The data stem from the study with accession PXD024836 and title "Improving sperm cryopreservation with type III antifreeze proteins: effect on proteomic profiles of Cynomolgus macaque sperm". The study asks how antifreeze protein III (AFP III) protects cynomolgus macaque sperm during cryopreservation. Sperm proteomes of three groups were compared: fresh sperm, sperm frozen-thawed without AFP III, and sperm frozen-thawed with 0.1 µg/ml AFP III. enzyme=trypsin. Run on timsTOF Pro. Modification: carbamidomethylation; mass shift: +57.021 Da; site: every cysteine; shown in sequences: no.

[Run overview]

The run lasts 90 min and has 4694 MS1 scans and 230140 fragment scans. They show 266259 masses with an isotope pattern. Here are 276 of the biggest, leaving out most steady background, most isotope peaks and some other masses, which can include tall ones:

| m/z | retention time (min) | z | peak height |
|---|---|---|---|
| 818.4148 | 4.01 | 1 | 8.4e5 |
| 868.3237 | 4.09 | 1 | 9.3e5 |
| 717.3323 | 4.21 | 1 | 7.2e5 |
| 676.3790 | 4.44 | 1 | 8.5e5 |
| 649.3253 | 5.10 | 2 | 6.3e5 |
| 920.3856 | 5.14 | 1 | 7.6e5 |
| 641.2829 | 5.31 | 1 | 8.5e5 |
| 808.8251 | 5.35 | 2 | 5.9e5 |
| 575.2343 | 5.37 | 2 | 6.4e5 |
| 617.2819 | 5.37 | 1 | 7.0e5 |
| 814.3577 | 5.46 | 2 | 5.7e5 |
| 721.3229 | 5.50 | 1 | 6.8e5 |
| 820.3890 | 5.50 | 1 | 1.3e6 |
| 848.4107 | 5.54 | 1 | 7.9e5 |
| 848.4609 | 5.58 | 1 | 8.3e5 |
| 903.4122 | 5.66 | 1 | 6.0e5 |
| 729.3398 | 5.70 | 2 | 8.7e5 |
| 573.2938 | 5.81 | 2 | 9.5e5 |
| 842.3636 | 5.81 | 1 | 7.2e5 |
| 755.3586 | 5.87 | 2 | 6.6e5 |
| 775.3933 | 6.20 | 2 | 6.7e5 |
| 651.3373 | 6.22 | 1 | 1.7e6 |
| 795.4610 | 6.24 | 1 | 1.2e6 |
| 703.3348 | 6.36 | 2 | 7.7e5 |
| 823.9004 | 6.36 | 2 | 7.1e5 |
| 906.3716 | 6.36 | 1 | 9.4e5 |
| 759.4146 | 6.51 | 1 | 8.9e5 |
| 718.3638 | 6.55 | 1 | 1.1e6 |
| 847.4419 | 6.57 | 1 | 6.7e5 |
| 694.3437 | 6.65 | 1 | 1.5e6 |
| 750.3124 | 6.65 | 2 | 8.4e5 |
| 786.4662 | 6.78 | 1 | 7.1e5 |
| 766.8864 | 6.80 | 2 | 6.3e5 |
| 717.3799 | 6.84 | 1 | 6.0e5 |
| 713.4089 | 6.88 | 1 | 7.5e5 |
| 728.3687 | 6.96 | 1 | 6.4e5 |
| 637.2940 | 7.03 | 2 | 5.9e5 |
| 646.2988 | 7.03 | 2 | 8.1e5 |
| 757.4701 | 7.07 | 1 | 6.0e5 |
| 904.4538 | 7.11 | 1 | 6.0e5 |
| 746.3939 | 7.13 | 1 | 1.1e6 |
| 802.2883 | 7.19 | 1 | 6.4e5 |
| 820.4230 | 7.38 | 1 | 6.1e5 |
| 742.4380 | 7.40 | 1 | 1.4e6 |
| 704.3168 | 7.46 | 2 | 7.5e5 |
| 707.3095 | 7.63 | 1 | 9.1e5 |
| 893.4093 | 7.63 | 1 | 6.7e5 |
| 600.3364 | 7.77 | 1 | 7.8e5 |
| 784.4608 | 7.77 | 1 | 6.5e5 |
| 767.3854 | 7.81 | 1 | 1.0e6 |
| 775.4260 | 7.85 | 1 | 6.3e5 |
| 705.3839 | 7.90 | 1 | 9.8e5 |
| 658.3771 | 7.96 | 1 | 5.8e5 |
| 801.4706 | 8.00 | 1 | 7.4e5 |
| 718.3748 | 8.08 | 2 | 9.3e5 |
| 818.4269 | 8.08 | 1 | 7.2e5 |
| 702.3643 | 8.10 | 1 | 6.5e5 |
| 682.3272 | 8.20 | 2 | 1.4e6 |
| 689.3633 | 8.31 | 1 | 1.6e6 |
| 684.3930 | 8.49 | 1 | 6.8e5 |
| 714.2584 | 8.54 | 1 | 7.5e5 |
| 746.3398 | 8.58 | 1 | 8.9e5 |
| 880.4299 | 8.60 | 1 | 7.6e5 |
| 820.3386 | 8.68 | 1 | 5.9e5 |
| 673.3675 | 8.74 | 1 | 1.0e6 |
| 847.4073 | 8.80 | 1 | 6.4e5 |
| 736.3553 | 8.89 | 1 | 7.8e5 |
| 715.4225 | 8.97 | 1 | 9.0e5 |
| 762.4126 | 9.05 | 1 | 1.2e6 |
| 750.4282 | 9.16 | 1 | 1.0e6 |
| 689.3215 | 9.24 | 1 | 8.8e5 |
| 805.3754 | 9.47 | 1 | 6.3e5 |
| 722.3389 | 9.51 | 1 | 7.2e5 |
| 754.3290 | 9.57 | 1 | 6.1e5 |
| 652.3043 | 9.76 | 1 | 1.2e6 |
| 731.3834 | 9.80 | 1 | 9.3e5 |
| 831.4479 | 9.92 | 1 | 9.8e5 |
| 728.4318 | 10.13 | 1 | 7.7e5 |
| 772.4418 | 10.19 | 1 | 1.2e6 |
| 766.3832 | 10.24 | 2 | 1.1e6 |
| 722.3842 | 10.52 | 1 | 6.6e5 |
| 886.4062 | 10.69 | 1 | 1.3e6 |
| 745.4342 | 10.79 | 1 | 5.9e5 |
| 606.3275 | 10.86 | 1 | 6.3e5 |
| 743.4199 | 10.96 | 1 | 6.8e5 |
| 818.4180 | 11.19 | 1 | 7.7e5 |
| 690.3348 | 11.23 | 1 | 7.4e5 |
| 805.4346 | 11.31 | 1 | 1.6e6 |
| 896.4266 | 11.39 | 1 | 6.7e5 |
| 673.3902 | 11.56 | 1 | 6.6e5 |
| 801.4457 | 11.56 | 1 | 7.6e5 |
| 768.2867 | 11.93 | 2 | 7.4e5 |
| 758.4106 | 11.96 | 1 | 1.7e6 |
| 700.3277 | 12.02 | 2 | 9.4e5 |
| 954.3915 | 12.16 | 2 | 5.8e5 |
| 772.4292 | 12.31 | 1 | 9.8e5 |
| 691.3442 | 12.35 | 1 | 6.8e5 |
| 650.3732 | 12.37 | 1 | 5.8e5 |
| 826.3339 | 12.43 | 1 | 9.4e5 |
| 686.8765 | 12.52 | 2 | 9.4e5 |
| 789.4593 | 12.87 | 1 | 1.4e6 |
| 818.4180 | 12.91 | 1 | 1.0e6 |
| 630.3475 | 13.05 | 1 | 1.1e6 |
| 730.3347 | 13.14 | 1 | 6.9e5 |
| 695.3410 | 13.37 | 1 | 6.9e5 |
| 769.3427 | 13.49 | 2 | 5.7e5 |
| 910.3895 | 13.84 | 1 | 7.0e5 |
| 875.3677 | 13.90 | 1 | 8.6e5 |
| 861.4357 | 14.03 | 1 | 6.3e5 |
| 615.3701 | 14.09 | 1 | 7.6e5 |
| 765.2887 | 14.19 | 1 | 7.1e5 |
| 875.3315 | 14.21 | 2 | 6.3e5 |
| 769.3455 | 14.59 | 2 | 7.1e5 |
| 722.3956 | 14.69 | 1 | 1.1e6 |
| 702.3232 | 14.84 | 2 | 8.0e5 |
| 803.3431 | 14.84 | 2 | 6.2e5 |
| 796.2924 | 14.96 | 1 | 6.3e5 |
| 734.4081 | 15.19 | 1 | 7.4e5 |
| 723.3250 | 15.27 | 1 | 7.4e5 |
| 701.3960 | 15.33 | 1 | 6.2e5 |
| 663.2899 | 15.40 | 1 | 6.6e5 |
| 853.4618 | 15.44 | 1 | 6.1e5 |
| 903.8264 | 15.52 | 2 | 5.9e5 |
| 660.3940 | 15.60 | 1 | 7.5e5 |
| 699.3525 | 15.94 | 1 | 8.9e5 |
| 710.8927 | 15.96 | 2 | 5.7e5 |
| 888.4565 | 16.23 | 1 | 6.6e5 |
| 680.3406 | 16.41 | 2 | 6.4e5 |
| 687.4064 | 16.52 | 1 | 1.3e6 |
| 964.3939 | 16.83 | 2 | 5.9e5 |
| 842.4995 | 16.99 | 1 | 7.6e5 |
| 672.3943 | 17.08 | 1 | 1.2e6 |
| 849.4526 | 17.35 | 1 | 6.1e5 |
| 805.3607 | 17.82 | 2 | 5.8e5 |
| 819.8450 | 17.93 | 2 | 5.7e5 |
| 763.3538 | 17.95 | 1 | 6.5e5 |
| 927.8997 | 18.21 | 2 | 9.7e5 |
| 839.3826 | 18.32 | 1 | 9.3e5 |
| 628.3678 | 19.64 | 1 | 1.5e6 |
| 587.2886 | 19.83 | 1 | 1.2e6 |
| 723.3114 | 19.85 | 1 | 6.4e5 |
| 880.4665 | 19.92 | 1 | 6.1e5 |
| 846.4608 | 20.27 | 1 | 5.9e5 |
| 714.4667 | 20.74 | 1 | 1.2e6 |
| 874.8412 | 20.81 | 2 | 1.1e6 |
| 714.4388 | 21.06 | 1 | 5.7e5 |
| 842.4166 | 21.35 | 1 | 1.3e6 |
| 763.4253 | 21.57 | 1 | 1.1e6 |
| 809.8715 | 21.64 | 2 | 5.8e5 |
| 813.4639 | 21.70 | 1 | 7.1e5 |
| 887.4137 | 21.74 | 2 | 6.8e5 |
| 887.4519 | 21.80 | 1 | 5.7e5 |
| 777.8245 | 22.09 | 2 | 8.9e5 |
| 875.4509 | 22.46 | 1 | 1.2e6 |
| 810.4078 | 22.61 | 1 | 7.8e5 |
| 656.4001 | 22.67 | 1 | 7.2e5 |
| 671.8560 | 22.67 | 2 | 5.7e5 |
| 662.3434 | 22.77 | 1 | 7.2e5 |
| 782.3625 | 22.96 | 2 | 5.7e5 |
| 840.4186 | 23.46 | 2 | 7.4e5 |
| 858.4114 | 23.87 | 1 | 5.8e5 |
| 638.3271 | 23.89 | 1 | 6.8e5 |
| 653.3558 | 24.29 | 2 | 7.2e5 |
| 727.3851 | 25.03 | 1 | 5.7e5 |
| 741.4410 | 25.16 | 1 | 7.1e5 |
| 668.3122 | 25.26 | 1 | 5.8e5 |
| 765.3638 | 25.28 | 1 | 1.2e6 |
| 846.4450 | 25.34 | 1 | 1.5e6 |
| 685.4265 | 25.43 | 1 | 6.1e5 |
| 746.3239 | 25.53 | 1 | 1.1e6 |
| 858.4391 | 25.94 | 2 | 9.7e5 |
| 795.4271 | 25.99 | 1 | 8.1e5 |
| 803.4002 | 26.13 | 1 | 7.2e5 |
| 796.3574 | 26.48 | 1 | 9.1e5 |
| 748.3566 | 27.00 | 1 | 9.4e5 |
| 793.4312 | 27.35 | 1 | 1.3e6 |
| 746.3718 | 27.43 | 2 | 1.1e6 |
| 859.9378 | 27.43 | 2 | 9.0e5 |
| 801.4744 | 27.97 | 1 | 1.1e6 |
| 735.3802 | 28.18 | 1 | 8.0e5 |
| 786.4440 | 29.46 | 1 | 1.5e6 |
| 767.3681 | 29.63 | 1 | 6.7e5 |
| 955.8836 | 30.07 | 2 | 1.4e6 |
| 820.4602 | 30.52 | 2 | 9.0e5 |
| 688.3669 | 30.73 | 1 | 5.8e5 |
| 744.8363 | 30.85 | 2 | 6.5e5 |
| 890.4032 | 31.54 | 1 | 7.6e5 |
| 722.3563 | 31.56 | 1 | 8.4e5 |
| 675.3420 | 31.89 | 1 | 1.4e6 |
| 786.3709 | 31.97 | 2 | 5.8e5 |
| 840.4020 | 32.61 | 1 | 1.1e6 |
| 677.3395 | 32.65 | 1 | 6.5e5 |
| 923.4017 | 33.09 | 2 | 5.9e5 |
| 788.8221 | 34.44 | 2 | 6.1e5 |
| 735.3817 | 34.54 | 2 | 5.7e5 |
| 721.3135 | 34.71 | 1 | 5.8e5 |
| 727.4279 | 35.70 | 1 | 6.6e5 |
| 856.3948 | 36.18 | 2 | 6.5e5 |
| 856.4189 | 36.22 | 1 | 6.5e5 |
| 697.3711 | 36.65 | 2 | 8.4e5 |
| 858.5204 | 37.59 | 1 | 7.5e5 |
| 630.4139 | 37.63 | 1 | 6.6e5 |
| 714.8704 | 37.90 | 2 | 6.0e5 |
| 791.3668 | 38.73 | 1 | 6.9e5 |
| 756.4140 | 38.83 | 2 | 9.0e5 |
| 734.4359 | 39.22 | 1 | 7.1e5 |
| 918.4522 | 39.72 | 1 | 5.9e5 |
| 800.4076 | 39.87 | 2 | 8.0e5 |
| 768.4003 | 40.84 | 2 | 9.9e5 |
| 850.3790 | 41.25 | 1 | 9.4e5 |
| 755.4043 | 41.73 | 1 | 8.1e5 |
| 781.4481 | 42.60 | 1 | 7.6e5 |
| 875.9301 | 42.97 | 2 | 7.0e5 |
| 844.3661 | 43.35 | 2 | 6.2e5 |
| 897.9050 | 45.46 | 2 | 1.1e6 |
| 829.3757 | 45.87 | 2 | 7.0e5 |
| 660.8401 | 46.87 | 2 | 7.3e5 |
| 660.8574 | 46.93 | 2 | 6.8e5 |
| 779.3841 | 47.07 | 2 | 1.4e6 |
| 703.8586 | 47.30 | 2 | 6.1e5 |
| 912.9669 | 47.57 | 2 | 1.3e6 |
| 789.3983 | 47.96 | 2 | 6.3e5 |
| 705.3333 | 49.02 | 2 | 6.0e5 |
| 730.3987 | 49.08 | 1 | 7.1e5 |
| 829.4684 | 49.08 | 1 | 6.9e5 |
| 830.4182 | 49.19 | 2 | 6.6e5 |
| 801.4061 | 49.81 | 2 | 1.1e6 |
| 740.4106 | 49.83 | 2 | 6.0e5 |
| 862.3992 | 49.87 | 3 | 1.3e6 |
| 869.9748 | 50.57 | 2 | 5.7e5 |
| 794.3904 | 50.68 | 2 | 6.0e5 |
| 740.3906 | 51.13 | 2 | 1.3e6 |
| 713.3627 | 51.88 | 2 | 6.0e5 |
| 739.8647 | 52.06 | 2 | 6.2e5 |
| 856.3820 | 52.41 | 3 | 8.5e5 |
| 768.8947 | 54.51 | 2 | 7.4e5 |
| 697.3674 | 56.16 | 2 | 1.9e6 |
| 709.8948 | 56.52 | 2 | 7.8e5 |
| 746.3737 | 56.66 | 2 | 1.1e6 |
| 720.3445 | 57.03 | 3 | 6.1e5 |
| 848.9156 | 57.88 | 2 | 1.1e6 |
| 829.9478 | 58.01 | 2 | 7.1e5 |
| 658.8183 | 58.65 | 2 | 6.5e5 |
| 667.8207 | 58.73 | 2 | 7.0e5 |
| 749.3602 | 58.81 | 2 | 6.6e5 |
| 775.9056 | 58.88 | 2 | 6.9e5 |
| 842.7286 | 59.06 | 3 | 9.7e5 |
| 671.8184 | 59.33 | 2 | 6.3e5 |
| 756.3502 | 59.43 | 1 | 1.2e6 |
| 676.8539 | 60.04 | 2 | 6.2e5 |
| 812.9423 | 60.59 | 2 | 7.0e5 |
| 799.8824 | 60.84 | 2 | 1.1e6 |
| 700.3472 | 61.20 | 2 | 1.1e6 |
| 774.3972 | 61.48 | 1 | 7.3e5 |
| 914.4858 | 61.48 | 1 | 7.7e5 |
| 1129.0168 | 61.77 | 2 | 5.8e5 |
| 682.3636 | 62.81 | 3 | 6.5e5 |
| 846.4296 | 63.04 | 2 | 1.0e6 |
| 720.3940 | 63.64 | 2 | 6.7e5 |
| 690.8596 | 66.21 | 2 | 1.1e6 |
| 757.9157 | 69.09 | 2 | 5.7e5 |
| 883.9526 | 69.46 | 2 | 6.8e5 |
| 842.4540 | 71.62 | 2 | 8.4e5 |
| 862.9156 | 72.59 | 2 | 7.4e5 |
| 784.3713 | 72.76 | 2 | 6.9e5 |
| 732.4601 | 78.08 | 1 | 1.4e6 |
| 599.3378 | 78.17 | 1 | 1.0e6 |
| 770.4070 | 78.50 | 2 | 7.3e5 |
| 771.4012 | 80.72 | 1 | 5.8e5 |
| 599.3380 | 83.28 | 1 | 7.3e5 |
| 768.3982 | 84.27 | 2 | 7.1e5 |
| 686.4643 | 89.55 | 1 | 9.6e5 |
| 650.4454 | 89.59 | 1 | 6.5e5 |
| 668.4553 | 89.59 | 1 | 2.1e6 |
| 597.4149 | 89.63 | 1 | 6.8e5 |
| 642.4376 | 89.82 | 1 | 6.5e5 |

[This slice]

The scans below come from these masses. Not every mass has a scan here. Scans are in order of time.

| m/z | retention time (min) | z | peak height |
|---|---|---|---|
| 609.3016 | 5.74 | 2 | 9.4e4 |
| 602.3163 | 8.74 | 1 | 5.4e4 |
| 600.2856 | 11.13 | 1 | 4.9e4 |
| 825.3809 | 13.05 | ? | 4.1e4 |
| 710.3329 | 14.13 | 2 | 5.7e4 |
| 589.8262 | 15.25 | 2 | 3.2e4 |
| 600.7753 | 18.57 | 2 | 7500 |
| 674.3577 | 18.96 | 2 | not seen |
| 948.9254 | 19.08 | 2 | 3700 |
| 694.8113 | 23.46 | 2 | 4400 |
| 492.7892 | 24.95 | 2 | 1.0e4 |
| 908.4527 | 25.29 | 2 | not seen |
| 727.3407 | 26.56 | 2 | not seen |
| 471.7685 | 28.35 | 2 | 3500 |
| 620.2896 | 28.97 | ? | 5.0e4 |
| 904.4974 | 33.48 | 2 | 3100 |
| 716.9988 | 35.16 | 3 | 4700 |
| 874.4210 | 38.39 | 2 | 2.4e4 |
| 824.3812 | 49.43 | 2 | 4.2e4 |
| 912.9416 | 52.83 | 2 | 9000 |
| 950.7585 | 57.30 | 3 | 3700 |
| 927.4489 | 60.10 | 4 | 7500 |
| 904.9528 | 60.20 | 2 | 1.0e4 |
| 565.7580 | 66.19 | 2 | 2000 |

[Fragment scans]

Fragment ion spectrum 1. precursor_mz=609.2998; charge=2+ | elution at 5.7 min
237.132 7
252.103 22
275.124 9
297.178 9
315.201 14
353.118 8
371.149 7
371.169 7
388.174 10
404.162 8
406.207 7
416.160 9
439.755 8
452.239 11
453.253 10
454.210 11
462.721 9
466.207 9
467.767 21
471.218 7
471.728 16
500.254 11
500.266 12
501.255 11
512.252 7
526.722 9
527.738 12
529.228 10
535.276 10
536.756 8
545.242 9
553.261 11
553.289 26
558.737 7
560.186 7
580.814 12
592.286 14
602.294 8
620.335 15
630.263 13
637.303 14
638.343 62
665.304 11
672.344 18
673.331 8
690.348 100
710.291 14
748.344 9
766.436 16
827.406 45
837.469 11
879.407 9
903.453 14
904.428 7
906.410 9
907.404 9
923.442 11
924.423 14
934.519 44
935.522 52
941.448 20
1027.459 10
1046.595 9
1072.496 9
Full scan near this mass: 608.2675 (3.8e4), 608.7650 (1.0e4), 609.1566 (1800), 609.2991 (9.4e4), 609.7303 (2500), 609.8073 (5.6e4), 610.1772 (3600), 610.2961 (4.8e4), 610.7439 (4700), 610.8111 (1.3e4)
Peak assignments: 452.239 -> y4+ | 553.289 -> y5+ | 690.348 -> y6+ | 827.406 -> y7+ | 941.448 -> y8+ | 471.218 -> y8++ | 665.304 -> b5+ | 924.423 -> b8+ | 462.721 -> b8++ | 535.276 -> y5-H2O+ | 672.344 -> y6-H2O+ | 673.331 -> y6-NH3+ | 923.442 -> y8-H2O+ | 748.344 -> b6-H2O+ | 906.410 -> b8-H2O+ | 907.404 -> b8-NH3+ | 454.210 -> b8-NH3++ | 527.738 -> b9-NH3++
Proposed peptide: LYNHHTGTFK (confidence 99%)

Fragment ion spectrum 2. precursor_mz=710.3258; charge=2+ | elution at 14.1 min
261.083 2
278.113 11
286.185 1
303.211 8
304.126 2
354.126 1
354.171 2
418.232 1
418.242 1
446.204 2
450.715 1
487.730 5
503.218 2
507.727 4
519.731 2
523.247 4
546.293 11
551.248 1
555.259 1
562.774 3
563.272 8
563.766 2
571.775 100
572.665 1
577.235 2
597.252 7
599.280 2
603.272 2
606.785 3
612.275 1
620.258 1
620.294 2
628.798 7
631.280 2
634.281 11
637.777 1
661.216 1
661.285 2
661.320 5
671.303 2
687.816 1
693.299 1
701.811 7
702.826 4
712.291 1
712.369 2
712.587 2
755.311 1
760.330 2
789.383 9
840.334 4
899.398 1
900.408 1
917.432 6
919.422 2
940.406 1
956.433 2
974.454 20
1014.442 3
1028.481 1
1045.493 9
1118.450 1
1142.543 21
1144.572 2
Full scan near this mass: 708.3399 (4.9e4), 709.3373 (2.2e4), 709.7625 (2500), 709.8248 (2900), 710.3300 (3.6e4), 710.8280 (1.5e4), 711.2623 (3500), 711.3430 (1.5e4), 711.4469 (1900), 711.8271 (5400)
Peak assignments: 303.211 -> y2+ | 418.242 -> y3+ | 546.293 -> y4+ | 661.320 -> y5+ | 789.383 -> y6+ | 917.432 -> y7+ | 974.454 -> y8+ | 487.730 -> y8++ | 1045.493 -> y9+ | 523.247 -> y9++ | 1142.543 -> y10+ | 571.775 -> y10++ | 628.798 -> y11++ | 278.113 -> b2+ | 446.204 -> b4+ | 503.218 -> b5+ | 631.280 -> b6+ | 286.185 -> y2-NH3+ | 900.408 -> y7-NH3+ | 450.715 -> y7-NH3++ | 956.433 -> y8-H2O+ | 1028.481 -> y9-NH3+ | 562.774 -> y10-H2O++ | 563.272 -> y10-NH3++ | 620.294 -> y11-NH3++ | 261.083 -> b2-NH3+ | 701.811 -> p-NH3++ | 354.171 -> int(PAGQ)
Proposed peptide: YNPAGQQDQDRK (confidence 99%)

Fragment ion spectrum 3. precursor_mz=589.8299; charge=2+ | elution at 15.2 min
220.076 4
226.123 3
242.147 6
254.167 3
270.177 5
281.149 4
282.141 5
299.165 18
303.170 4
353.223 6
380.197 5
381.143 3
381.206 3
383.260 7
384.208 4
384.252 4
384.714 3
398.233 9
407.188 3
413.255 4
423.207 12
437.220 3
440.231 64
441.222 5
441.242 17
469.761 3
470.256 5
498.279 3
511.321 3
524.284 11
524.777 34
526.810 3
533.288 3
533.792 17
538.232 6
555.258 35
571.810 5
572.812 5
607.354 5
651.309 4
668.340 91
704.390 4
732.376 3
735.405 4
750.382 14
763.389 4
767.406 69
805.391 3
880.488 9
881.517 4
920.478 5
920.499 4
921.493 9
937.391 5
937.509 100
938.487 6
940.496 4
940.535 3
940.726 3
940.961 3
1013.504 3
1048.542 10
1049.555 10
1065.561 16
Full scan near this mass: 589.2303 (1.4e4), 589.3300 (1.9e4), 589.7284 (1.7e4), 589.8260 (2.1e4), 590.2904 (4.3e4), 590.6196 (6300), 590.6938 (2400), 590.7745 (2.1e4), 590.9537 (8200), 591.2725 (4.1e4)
Peak assignments: 303.170 -> y3+ | 440.231 -> y4+ | 555.258 -> y5+ | 668.340 -> y6+ | 767.406 -> y7+ | 384.208 -> y7++ | 880.488 -> y8+ | 937.509 -> y9+ | 1065.561 -> y10+ | 533.288 -> y10++ | 242.147 -> b2+ | 299.165 -> b3+ | 511.321 -> b5+ | 423.207 -> y4-NH3+ | 538.232 -> y5-NH3+ | 651.309 -> y6-NH3+ | 750.382 -> y7-NH3+ | 920.478 -> y9-NH3+ | 1048.542 -> y10-NH3+ | 524.284 -> y10-H2O++ | 524.777 -> y10-NH3++ | 282.141 -> b3-NH3+ | 270.177 -> int(GLV) | 383.260 -> int(GLVL) | 398.233 -> int(QGLV)
Proposed peptide: IQGLVLDHGAR (confidence 99%)

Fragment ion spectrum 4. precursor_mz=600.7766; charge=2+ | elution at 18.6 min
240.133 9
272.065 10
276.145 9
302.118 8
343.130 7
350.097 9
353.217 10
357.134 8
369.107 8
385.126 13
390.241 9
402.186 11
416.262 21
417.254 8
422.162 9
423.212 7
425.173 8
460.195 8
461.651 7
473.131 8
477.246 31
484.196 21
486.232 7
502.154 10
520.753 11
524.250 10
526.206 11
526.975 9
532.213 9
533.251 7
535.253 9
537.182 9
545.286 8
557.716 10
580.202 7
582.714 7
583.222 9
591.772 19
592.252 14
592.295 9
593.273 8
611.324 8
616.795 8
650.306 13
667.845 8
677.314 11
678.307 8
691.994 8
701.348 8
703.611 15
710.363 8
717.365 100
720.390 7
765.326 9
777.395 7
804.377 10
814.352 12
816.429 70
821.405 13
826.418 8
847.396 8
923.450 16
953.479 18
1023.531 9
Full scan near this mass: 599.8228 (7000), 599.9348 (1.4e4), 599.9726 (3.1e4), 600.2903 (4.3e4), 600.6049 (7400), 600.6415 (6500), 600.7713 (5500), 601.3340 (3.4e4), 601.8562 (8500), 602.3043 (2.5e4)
Peak assignments: 416.262 -> y4+ | 717.365 -> y6+ | 816.429 -> y7+ | 953.479 -> y8+ | 477.246 -> y8++ | 520.753 -> y9++ | 385.126 -> b3+ | 484.196 -> b4+ | 357.134 -> a3+ | 591.772 -> p-H2O++ | 423.212 -> int(HVW) | 486.232 -> int(WDIA)
Proposed peptide: CSHVWDIAGR (confidence 90%)

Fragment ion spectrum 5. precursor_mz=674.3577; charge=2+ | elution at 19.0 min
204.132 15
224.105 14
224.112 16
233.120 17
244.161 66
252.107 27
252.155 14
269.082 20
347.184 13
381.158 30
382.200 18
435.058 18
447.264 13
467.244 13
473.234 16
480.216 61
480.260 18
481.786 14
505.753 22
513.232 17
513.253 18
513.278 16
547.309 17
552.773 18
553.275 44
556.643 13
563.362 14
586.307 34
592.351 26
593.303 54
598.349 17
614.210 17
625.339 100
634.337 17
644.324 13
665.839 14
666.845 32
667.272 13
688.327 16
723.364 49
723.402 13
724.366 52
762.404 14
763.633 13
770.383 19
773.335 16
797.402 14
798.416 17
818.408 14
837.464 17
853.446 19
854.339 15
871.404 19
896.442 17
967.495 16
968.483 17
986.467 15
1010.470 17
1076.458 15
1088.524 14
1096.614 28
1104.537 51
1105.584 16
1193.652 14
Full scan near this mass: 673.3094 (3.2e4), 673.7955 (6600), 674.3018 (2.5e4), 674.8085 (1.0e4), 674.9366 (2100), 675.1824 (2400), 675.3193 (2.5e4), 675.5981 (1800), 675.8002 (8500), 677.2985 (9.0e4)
Peak assignments: 244.161 -> y2+ | 473.234 -> y4+ | 586.307 -> y5+ | 723.364 -> y6+ | 1096.614 -> y9+ | 252.107 -> b2+ | 625.339 -> b5+ | 762.404 -> b6+ | 1104.537 -> b9+ | 552.773 -> b9++ | 1193.652 -> y10-NH3+ | 381.158 -> b3-H2O+ | 224.112 -> a2+ | 665.839 -> p-NH3++ | 480.216 -> int(HLND)
Proposed peptide: HNFIIHLNDPK (confidence 99%)

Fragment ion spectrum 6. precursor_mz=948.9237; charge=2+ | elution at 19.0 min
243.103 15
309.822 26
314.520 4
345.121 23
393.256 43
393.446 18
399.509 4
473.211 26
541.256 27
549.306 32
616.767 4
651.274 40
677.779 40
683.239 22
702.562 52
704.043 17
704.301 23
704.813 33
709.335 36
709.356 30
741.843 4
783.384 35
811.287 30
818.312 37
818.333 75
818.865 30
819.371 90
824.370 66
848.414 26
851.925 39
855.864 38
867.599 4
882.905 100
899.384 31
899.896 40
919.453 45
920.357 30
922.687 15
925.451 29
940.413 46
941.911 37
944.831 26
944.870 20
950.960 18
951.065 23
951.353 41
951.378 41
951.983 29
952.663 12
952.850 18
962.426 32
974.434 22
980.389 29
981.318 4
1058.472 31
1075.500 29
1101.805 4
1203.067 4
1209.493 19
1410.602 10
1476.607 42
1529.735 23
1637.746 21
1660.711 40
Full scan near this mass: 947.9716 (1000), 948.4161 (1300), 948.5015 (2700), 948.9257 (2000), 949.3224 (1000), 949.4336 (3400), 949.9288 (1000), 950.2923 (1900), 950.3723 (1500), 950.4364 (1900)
Peak assignments: 818.333 -> y7+ | 974.434 -> y8+ | 1476.607 -> y12+ | 1660.711 -> y14+ | 899.384 -> y15++ | 549.306 -> b5+ | 709.335 -> b6+ | 824.370 -> b7+ | 818.865 -> b14++ | 882.905 -> b15++ | 473.211 -> y4-H2O+ | 940.413 -> p-NH3++
Proposed peptide: VHAIQCDVRDPDMVQN (confidence 95%)

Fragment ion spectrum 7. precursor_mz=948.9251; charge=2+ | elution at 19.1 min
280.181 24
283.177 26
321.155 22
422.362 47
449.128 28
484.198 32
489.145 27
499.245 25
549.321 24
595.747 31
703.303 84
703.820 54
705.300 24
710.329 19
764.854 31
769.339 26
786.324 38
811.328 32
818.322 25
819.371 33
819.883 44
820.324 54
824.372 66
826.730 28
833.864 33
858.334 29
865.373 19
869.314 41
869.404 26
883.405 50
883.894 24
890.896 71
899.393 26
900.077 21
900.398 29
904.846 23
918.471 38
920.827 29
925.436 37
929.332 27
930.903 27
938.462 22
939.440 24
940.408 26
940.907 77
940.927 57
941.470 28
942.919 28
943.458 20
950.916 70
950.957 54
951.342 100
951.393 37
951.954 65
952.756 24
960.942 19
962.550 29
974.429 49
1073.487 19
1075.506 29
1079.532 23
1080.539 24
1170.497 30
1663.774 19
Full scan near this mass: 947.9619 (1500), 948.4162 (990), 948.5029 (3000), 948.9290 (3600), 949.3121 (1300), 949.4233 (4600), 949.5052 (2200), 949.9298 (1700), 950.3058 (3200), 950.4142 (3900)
Same precursor as scan 6 and at about the same time. Recurring here: that scan's b7+, y7+, y8+ and y15++.
Peak assignments: 703.303 -> y6+ | 818.322 -> y7+ | 974.429 -> y8+ | 1073.487 -> y9+ | 899.393 -> y15++ | 824.372 -> b7+ | 1079.532 -> b9+ | 703.820 -> b12++ | 769.339 -> b13++ | 1170.497 -> y10-H2O+ | 890.896 -> y15-NH3++ | 940.408 -> p-NH3++ | 1080.539 -> b9+ iso1
Proposed peptide: VHAIQCDVRDPDMVQN (confidence 99%)

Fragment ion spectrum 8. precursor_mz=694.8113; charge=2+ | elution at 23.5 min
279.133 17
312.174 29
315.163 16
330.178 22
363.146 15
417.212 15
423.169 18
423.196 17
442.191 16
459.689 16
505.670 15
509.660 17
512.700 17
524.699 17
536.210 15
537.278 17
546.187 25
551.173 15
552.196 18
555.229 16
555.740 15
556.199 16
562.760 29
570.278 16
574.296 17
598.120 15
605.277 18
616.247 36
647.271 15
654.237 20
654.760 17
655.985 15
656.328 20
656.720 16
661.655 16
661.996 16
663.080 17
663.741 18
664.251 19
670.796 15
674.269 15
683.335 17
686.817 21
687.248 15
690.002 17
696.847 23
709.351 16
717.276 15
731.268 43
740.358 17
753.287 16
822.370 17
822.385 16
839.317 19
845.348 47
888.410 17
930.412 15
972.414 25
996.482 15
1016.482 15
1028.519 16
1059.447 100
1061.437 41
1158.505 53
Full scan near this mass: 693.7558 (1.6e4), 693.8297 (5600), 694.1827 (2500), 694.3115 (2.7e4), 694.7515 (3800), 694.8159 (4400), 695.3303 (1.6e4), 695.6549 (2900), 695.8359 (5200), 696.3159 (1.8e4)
Peak assignments: 616.247 -> y6+ | 731.268 -> y7+ | 972.414 -> y9+ | 1059.447 -> y10+ | 1158.505 -> y11+ | 330.178 -> b3+ | 417.212 -> b4+ | 312.174 -> b3-H2O+ | 315.163 -> int(VSQ) | 423.196 -> int(IDGH)
Proposed peptide: MVVSQIDGHMSGQ (confidence 85%)

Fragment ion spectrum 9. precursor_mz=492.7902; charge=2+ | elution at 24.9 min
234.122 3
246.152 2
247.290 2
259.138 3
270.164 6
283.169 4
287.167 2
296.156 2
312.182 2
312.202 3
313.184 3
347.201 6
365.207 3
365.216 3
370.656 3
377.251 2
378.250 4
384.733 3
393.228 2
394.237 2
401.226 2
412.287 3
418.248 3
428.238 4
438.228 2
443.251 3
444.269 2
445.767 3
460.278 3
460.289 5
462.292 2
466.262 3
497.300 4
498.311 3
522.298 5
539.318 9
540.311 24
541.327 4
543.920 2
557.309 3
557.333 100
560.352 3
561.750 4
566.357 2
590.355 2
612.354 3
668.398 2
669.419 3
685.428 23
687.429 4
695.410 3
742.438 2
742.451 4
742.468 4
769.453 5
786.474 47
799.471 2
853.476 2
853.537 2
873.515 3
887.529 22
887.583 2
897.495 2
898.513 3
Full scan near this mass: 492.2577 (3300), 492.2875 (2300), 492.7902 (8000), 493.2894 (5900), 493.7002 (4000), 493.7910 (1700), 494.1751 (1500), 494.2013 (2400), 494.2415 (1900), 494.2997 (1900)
Peak assignments: 246.152 -> y2+ | 347.201 -> y3+ | 460.289 -> y4+ | 557.333 -> y5+ | 685.428 -> y6+ | 786.474 -> y7+ | 887.529 -> y8+ | 444.269 -> y8++ | 428.238 -> b4+ | 443.251 -> y4-NH3+ | 539.318 -> y5-H2O+ | 540.311 -> y5-NH3+ | 270.164 -> y5-H2O++ | 668.398 -> y6-NH3+ | 769.453 -> y7-NH3+ | 384.733 -> y7-H2O++
Proposed peptide: PTTKPLTAR (confidence 99%)

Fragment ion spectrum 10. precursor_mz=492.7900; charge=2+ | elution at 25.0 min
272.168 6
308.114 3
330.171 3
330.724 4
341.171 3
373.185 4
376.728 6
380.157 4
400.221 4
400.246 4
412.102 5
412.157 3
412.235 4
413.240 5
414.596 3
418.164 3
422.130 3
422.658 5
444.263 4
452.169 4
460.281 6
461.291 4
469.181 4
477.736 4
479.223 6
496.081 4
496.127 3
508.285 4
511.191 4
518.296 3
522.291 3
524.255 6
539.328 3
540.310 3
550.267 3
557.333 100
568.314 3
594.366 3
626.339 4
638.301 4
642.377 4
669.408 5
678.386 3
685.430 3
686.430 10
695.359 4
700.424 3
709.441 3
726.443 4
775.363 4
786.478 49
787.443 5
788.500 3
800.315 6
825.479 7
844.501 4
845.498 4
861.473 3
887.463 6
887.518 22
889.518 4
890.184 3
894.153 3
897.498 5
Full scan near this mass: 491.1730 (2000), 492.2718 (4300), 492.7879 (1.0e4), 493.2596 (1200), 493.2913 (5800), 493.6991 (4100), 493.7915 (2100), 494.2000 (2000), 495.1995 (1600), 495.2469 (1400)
The same precursor as scan 9 and at about the same time. Shared peaks include scan 9's y4+, y5+, y6+, y7+, y8+ and y8++.
Peak assignments: 460.281 -> y4+ | 557.333 -> y5+ | 685.430 -> y6+ | 786.478 -> y7+ | 887.518 -> y8+ | 444.263 -> y8++ | 330.171 -> y3-NH3+ | 539.328 -> y5-H2O+ | 540.310 -> y5-NH3+
Proposed peptide: PTTKPLTAR (confidence 99%)

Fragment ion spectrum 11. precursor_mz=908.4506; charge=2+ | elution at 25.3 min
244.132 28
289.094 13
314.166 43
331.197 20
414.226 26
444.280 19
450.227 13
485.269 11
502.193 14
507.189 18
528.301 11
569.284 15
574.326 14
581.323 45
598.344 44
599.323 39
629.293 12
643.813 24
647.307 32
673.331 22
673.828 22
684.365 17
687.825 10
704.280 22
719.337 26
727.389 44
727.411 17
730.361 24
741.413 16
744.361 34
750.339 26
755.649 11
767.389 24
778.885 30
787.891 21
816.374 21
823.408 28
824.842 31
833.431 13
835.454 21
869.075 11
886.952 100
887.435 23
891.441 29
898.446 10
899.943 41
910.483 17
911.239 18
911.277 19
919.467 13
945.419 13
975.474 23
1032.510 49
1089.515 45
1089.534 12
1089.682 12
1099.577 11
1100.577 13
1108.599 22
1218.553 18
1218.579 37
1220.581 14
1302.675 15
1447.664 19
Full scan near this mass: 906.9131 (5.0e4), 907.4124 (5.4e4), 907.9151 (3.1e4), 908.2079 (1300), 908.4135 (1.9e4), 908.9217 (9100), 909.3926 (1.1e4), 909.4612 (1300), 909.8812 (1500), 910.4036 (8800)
Peak assignments: 647.307 -> y5+ | 975.474 -> y9+ | 1032.510 -> y10+ | 1089.534 -> y11+ | 1218.579 -> y12+ | 314.166 -> b3+ | 598.344 -> b5+ | 727.389 -> b6+ | 898.446 -> b9+ | 629.293 -> y5-H2O+ | 778.885 -> y15-NH3++ | 581.323 -> b5-NH3+ | 767.389 -> b7-NH3+ | 823.408 -> b8-H2O+ | 899.943 -> p-NH3++ | 414.226 -> int(LK(carb)E) | 485.269 -> int(EALK(carb))
Proposed peptide: LEALK(carb)EGGGSLAEYHAK (confidence 35%)

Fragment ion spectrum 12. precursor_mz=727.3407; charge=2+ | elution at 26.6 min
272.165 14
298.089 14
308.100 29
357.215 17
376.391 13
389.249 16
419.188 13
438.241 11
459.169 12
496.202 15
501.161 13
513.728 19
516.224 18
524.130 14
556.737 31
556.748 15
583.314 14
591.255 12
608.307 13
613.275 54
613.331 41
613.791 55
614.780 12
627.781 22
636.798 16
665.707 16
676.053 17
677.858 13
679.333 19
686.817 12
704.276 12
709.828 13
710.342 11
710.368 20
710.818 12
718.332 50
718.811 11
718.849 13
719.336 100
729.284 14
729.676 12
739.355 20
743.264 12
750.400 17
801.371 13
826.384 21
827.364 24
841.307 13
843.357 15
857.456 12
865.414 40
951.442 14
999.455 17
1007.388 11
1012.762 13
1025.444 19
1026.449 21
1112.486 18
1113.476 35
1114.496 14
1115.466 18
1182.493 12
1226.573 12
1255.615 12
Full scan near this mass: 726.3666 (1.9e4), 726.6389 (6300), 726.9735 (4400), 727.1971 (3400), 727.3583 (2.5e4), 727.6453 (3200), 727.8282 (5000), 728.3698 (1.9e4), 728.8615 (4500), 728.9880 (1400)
Peak assignments: 272.165 -> y2+ | 613.331 -> y6+ | 750.400 -> y7+ | 865.414 -> y8+ | 1025.444 -> y9+ | 1112.486 -> y10+ | 556.748 -> y10++ | 613.275 -> y11++ | 704.276 -> b6+ | 1182.493 -> b11+ | 718.332 -> p-H2O++ | 1026.449 -> y9+ iso1
Proposed peptide: EVLSCDHNGGLPR (confidence 90%)

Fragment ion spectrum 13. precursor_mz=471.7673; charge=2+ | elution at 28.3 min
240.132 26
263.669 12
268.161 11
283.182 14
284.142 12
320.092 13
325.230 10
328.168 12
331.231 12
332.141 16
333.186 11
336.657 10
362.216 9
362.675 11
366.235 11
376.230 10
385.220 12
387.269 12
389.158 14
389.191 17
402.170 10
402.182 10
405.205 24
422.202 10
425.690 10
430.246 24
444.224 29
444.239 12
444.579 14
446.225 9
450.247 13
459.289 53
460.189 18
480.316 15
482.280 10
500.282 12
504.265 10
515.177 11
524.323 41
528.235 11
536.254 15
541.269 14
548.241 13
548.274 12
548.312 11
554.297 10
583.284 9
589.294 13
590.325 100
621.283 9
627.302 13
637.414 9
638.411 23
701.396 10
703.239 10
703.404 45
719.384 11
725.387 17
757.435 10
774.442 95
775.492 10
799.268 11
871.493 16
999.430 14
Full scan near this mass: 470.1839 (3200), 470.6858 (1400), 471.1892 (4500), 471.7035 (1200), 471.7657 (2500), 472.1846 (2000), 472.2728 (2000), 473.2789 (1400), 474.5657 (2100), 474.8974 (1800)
Peak assignments: 331.231 -> y3+ | 459.289 -> y4+ | 590.325 -> y5+ | 703.404 -> y6+ | 774.442 -> y7+ | 871.493 -> y8+ | 240.132 -> b3+ | 444.224 -> int(AIMQ)
Proposed peptide: APAIMQALK (confidence 99%)

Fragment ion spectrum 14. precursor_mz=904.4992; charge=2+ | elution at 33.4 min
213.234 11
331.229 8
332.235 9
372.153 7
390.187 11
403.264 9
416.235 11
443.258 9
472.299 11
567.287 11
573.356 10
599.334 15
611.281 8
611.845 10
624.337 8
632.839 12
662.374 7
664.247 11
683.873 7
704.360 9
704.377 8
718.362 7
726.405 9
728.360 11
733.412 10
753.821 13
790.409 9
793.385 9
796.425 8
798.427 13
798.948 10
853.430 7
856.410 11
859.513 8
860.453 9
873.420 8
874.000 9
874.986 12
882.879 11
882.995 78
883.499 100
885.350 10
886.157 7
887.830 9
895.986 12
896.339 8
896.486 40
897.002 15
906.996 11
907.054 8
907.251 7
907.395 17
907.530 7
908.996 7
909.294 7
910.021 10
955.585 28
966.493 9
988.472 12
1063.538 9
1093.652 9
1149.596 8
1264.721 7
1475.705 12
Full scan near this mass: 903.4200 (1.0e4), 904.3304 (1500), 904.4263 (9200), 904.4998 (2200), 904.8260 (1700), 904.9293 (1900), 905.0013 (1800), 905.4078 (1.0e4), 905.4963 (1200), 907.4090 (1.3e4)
Peak assignments: nothing assigned
Proposed peptide: no confident match

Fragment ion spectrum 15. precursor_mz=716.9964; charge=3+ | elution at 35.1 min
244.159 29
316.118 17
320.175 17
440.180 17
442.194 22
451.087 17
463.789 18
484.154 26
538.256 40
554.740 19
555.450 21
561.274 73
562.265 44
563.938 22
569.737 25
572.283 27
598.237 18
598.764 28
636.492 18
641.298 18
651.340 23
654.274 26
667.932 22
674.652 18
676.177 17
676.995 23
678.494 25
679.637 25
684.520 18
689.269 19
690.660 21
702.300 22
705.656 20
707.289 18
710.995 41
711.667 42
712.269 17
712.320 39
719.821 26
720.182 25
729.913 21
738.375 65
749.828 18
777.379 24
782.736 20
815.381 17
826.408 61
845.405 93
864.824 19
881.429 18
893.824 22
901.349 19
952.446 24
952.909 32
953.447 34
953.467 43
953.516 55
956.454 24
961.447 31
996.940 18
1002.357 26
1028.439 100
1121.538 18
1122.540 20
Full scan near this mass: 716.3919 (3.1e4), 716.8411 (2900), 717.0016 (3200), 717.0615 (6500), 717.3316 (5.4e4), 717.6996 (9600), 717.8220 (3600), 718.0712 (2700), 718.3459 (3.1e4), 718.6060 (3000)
Peak assignments: 538.256 -> y4+ | 651.340 -> y5+ | 738.375 -> y6+ | 953.467 -> y8+ | 1121.538 -> y10+ | 561.274 -> y10++ | 845.405 -> y15++ | 712.269 -> b6+ | 1028.439 -> b9+ | 598.764 -> b11++ | 749.828 -> b14++ | 554.740 -> b10-NH3++ | 654.274 -> b12-NH3++ | 710.995 -> p-H2O+++ | 484.154 -> int(DCAH) | 1122.540 -> y10+ iso1
Proposed peptide: LDCAHDSTKPAQSSLYEAR (confidence 90%)

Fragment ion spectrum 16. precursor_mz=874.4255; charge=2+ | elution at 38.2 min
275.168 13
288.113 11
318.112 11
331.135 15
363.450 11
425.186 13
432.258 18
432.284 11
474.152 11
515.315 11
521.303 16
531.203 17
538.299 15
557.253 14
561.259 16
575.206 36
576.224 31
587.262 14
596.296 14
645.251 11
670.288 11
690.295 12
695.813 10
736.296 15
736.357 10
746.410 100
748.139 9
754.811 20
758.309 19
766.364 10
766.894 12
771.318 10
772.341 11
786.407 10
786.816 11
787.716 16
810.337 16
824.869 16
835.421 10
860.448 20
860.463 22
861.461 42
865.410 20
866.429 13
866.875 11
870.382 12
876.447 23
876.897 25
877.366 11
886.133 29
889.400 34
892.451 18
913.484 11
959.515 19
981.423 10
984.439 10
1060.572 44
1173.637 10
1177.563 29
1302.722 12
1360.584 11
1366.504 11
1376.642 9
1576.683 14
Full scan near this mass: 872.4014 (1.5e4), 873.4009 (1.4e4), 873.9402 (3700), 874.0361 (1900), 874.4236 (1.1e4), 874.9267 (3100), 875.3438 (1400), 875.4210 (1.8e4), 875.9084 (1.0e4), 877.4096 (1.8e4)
Peak assignments: 275.168 -> y2+ | 521.303 -> y4+ | 746.410 -> y6+ | 860.463 -> y7+ | 959.515 -> y8+ | 1060.572 -> y9+ | 1173.637 -> y10+ | 318.112 -> b3+ | 575.206 -> b5+ | 670.288 -> b6-H2O+ | 771.318 -> b7-H2O+ | 870.382 -> b8-H2O+ | 984.439 -> b9-H2O+ | 865.410 -> p-H2O++
Proposed peptide: AMDQEITVNPQFVQK (confidence 99%)

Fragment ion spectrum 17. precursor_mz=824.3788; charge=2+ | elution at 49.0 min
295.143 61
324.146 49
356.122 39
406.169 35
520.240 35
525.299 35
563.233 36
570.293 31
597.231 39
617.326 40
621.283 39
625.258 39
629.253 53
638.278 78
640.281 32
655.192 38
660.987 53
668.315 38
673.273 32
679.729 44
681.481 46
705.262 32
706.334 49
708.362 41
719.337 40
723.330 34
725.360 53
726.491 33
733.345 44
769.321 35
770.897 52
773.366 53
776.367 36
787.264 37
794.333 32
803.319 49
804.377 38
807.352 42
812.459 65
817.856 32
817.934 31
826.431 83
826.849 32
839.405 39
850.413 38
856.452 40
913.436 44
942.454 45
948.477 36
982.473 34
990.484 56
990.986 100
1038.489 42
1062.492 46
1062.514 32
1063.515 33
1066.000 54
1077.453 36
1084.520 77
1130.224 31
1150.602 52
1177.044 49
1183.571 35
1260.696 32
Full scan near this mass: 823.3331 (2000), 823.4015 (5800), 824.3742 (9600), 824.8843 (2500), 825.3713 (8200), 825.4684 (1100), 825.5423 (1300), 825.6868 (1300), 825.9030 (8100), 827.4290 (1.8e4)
Peak assignments: 733.345 -> y6+ | 1062.514 -> y9+ | 295.143 -> b2+ | 668.315 -> y11-H2O++ | 406.169 -> b3-NH3+ | 1063.515 -> y9+ iso1
Proposed peptide: FFQYDTLCESKPL (confidence 45%)

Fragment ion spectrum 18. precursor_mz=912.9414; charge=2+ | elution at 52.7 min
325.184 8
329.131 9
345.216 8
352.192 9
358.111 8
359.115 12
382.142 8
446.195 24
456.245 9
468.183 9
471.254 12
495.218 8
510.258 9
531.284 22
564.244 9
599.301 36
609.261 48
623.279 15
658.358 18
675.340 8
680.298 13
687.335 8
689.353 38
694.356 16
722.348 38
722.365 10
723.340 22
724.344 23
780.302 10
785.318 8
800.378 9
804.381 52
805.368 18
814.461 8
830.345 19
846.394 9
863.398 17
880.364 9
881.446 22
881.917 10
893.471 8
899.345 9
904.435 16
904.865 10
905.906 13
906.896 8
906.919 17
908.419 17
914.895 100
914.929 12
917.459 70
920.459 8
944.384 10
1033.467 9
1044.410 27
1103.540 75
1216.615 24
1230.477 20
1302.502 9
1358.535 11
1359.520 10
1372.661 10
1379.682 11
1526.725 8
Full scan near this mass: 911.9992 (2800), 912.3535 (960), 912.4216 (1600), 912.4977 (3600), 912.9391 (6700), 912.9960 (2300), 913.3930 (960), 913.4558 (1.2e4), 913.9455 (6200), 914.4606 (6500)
Peak assignments: 345.216 -> y3+ | 531.284 -> y5+ | 689.353 -> y7+ | 804.381 -> y8+ | 917.459 -> y9+ | 1103.540 -> y10+ | 1216.615 -> y11+ | 1379.682 -> y12+ | 1526.725 -> y13+ | 863.398 -> y15++ | 609.261 -> b5+ | 722.348 -> b6+ | 908.419 -> b7+ | 694.356 -> a6+ | 904.435 -> p-NH3++ | 382.142 -> int(AM(ox)Y)
Proposed peptide: VQAM(ox)YIWIDGTGEGLR (confidence 99%)

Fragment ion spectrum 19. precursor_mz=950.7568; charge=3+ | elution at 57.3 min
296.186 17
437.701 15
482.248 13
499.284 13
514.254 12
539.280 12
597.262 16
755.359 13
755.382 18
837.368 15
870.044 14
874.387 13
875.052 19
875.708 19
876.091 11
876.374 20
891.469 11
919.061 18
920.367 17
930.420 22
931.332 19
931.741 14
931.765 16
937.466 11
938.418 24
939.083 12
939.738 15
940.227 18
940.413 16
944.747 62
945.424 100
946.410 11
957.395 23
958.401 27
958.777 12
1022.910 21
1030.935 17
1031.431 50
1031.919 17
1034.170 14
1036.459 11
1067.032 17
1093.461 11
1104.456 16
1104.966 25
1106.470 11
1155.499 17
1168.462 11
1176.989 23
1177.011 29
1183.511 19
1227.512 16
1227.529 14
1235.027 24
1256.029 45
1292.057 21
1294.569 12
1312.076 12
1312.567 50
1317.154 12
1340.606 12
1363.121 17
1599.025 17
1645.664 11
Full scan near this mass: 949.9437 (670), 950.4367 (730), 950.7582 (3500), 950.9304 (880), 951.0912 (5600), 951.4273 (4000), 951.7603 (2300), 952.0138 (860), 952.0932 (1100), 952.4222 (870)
Peak assignments: 514.254 -> y4+ | 874.387 -> y7+ | 437.701 -> y7++ | 1645.664 -> y13+ | 957.395 -> y15++ | 1030.935 -> y16++ | 1104.456 -> y17++ | 1312.076 -> y22++ | 875.052 -> y22+++ | 499.284 -> b5+ | 937.466 -> b9+ | 482.248 -> b5-NH3+ | 539.280 -> b6-NH3+ | 944.747 -> p-H2O+++ | 1104.966 -> y17++ iso1
Proposed peptide: QVIGTGSFFPK(carb)GEDFYCVTCHETK (confidence 40%)

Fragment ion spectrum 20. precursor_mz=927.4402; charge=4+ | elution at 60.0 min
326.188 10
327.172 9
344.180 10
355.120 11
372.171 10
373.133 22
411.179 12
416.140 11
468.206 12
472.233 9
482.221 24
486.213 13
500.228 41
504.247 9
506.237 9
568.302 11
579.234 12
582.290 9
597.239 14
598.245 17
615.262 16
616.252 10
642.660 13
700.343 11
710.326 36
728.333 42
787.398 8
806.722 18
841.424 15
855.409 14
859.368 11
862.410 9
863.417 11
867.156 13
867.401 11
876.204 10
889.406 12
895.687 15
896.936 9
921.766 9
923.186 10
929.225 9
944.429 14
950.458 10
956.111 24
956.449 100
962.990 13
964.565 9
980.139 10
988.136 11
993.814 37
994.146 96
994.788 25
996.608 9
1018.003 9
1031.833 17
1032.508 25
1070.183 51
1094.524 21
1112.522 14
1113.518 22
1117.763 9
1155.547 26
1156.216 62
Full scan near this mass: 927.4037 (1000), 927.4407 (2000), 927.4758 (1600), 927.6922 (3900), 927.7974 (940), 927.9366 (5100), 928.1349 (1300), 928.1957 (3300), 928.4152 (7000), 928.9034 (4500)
Peak assignments: 1032.508 -> y9+ | 855.409 -> y22+++ | 956.111 -> y25+++ | 993.814 -> y26+++ | 1112.522 -> y30+++ | 1155.547 -> y31+++ | 372.171 -> b3+ | 500.228 -> b5+ | 615.262 -> b6+ | 728.333 -> b7+ | 841.424 -> b8+ | 896.936 -> y16-H2O++ | 1018.003 -> y18-H2O++ | 411.179 -> b4-H2O+ | 482.221 -> b5-H2O+ | 597.239 -> b6-H2O+ | 710.326 -> b7-H2O+ | 344.180 -> a3+ | 472.233 -> a5+ | 700.343 -> a7+ | 923.186 -> p-NH3++++ | 373.133 -> int(EGAD) | 486.213 -> int(PTASE) | 994.146 -> y26+++ iso1
Proposed peptide: ELEGADILSNTFYSNELHTPLQTTTRPTASEDR (confidence 90%)

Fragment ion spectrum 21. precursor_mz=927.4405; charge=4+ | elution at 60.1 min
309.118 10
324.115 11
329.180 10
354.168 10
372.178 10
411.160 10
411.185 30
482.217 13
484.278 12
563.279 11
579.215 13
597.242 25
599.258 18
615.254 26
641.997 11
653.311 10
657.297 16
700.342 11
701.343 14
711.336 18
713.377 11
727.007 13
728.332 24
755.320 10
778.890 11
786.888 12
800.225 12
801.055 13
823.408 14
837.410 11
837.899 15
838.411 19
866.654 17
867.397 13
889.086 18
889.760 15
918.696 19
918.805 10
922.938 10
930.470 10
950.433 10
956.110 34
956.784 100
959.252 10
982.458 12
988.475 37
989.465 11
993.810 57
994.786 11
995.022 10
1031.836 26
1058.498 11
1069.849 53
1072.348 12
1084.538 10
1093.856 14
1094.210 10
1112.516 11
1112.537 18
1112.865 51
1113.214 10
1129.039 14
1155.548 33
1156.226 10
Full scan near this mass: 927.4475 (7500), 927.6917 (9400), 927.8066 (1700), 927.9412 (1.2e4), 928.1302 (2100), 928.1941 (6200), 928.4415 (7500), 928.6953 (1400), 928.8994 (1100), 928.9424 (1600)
Same precursor as scan 20 and at about the same time. Recurring here: that scan's b3+, b6+, b7+, y25+++, y26+++, y30+++ and y31+++.
Peak assignments: 786.888 -> y14++ | 837.410 -> y15++ | 641.997 -> y17+++ | 889.086 -> y23+++ | 956.110 -> y25+++ | 993.810 -> y26+++ | 1069.849 -> y28+++ | 1112.537 -> y30+++ | 1155.548 -> y31+++ | 372.178 -> b3+ | 615.254 -> b6+ | 728.332 -> b7+ | 354.168 -> b3-H2O+ | 411.185 -> b4-H2O+ | 482.217 -> b5-H2O+ | 597.242 -> b6-H2O+ | 823.408 -> b8-H2O+ | 700.342 -> a7+ | 922.938 -> p-H2O++++ | 1112.865 -> y30+++ iso1
Proposed peptide: ELEGADILSNTFYSNELHTPLQTTTRPTASEDR (confidence 90%)

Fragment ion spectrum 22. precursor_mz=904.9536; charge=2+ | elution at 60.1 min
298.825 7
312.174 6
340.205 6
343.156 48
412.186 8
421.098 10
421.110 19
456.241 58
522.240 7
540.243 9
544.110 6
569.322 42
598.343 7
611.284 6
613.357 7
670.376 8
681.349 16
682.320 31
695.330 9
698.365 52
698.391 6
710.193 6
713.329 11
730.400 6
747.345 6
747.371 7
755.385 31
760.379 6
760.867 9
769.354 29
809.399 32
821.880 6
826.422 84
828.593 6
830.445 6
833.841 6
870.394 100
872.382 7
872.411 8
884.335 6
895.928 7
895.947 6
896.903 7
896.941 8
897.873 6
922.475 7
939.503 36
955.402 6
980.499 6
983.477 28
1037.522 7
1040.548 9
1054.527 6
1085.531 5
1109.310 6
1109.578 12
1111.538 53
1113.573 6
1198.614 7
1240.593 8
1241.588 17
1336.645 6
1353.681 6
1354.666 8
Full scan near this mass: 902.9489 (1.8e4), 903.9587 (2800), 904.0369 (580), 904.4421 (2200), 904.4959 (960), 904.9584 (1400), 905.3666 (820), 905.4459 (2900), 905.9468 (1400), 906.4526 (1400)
Peak assignments: 412.186 -> y4+ | 540.243 -> y5+ | 611.284 -> y6+ | 682.320 -> y7+ | 769.354 -> y8+ | 870.394 -> y9+ | 983.477 -> y10+ | 1054.527 -> y11+ | 1111.538 -> y12+ | 1240.593 -> y13+ | 1353.681 -> y14+ | 343.156 -> b3+ | 456.241 -> b4+ | 569.322 -> b5+ | 698.365 -> b6+ | 755.385 -> b7+ | 826.422 -> b8+ | 939.503 -> b9+ | 1040.548 -> b10+ | 1198.614 -> b12+ | 1336.645 -> y14-NH3+ | 681.349 -> b6-NH3+ | 809.399 -> b8-NH3+ | 922.475 -> b9-NH3+ | 1109.578 -> b11-H2O+ | 895.947 -> p-H2O++
Proposed peptide: NLDILEGAITSAAQQGAH (confidence 99%)

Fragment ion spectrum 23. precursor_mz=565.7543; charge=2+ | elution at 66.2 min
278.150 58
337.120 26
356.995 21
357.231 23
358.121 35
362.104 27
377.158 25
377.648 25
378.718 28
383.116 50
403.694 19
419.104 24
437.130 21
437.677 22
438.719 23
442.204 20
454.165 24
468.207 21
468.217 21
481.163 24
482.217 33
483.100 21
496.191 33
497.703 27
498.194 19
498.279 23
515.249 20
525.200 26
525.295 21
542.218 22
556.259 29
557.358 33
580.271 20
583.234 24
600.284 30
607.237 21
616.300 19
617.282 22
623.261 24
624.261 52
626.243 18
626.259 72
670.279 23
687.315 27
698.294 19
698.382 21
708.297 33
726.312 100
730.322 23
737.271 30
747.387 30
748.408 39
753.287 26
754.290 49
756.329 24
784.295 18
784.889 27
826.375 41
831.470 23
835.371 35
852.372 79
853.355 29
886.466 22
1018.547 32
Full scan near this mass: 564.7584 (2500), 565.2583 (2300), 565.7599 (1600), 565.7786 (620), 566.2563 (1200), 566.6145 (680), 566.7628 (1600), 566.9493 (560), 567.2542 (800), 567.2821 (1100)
Peak assignments: nothing assigned
Proposed peptide: no confident match

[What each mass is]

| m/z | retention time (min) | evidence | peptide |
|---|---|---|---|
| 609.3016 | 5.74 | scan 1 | LYNHHTGTFK |
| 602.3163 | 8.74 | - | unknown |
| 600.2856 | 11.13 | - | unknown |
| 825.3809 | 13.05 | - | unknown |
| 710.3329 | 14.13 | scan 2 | YNPAGQQDQDRK |
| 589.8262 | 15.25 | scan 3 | IQGLVLDHGAR |
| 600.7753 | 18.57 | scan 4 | CSHVWDIAGR |
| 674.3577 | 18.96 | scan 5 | HNFIIHLNDPK |
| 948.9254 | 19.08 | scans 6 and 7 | VHAIQCDVRDPDMVQN |
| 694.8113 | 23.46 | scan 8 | MVVSQIDGHMSGQ |
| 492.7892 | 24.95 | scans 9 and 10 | PTTKPLTAR |
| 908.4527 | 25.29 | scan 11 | LEALK(carb)EGGGSLAEYHAK (only a guess) |
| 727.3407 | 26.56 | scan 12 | EVLSCDHNGGLPR |
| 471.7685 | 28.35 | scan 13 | APAIMQALK |
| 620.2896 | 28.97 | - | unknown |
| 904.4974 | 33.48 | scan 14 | unknown |
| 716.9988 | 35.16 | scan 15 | LDCAHDSTKPAQSSLYEAR |
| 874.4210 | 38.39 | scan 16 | AMDQEITVNPQFVQK |
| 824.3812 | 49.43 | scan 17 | FFQYDTLCESKPL (only a guess) |
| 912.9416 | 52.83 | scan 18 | VQAM(ox)YIWIDGTGEGLR |
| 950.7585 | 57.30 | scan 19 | QVIGTGSFFPK(carb)GEDFYCVTCHETK (only a guess) |
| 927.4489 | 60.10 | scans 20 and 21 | ELEGADILSNTFYSNELHTPLQTTTRPTASEDR |
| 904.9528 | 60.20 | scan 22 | NLDILEGAITSAAQQGAH |
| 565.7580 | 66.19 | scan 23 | unknown |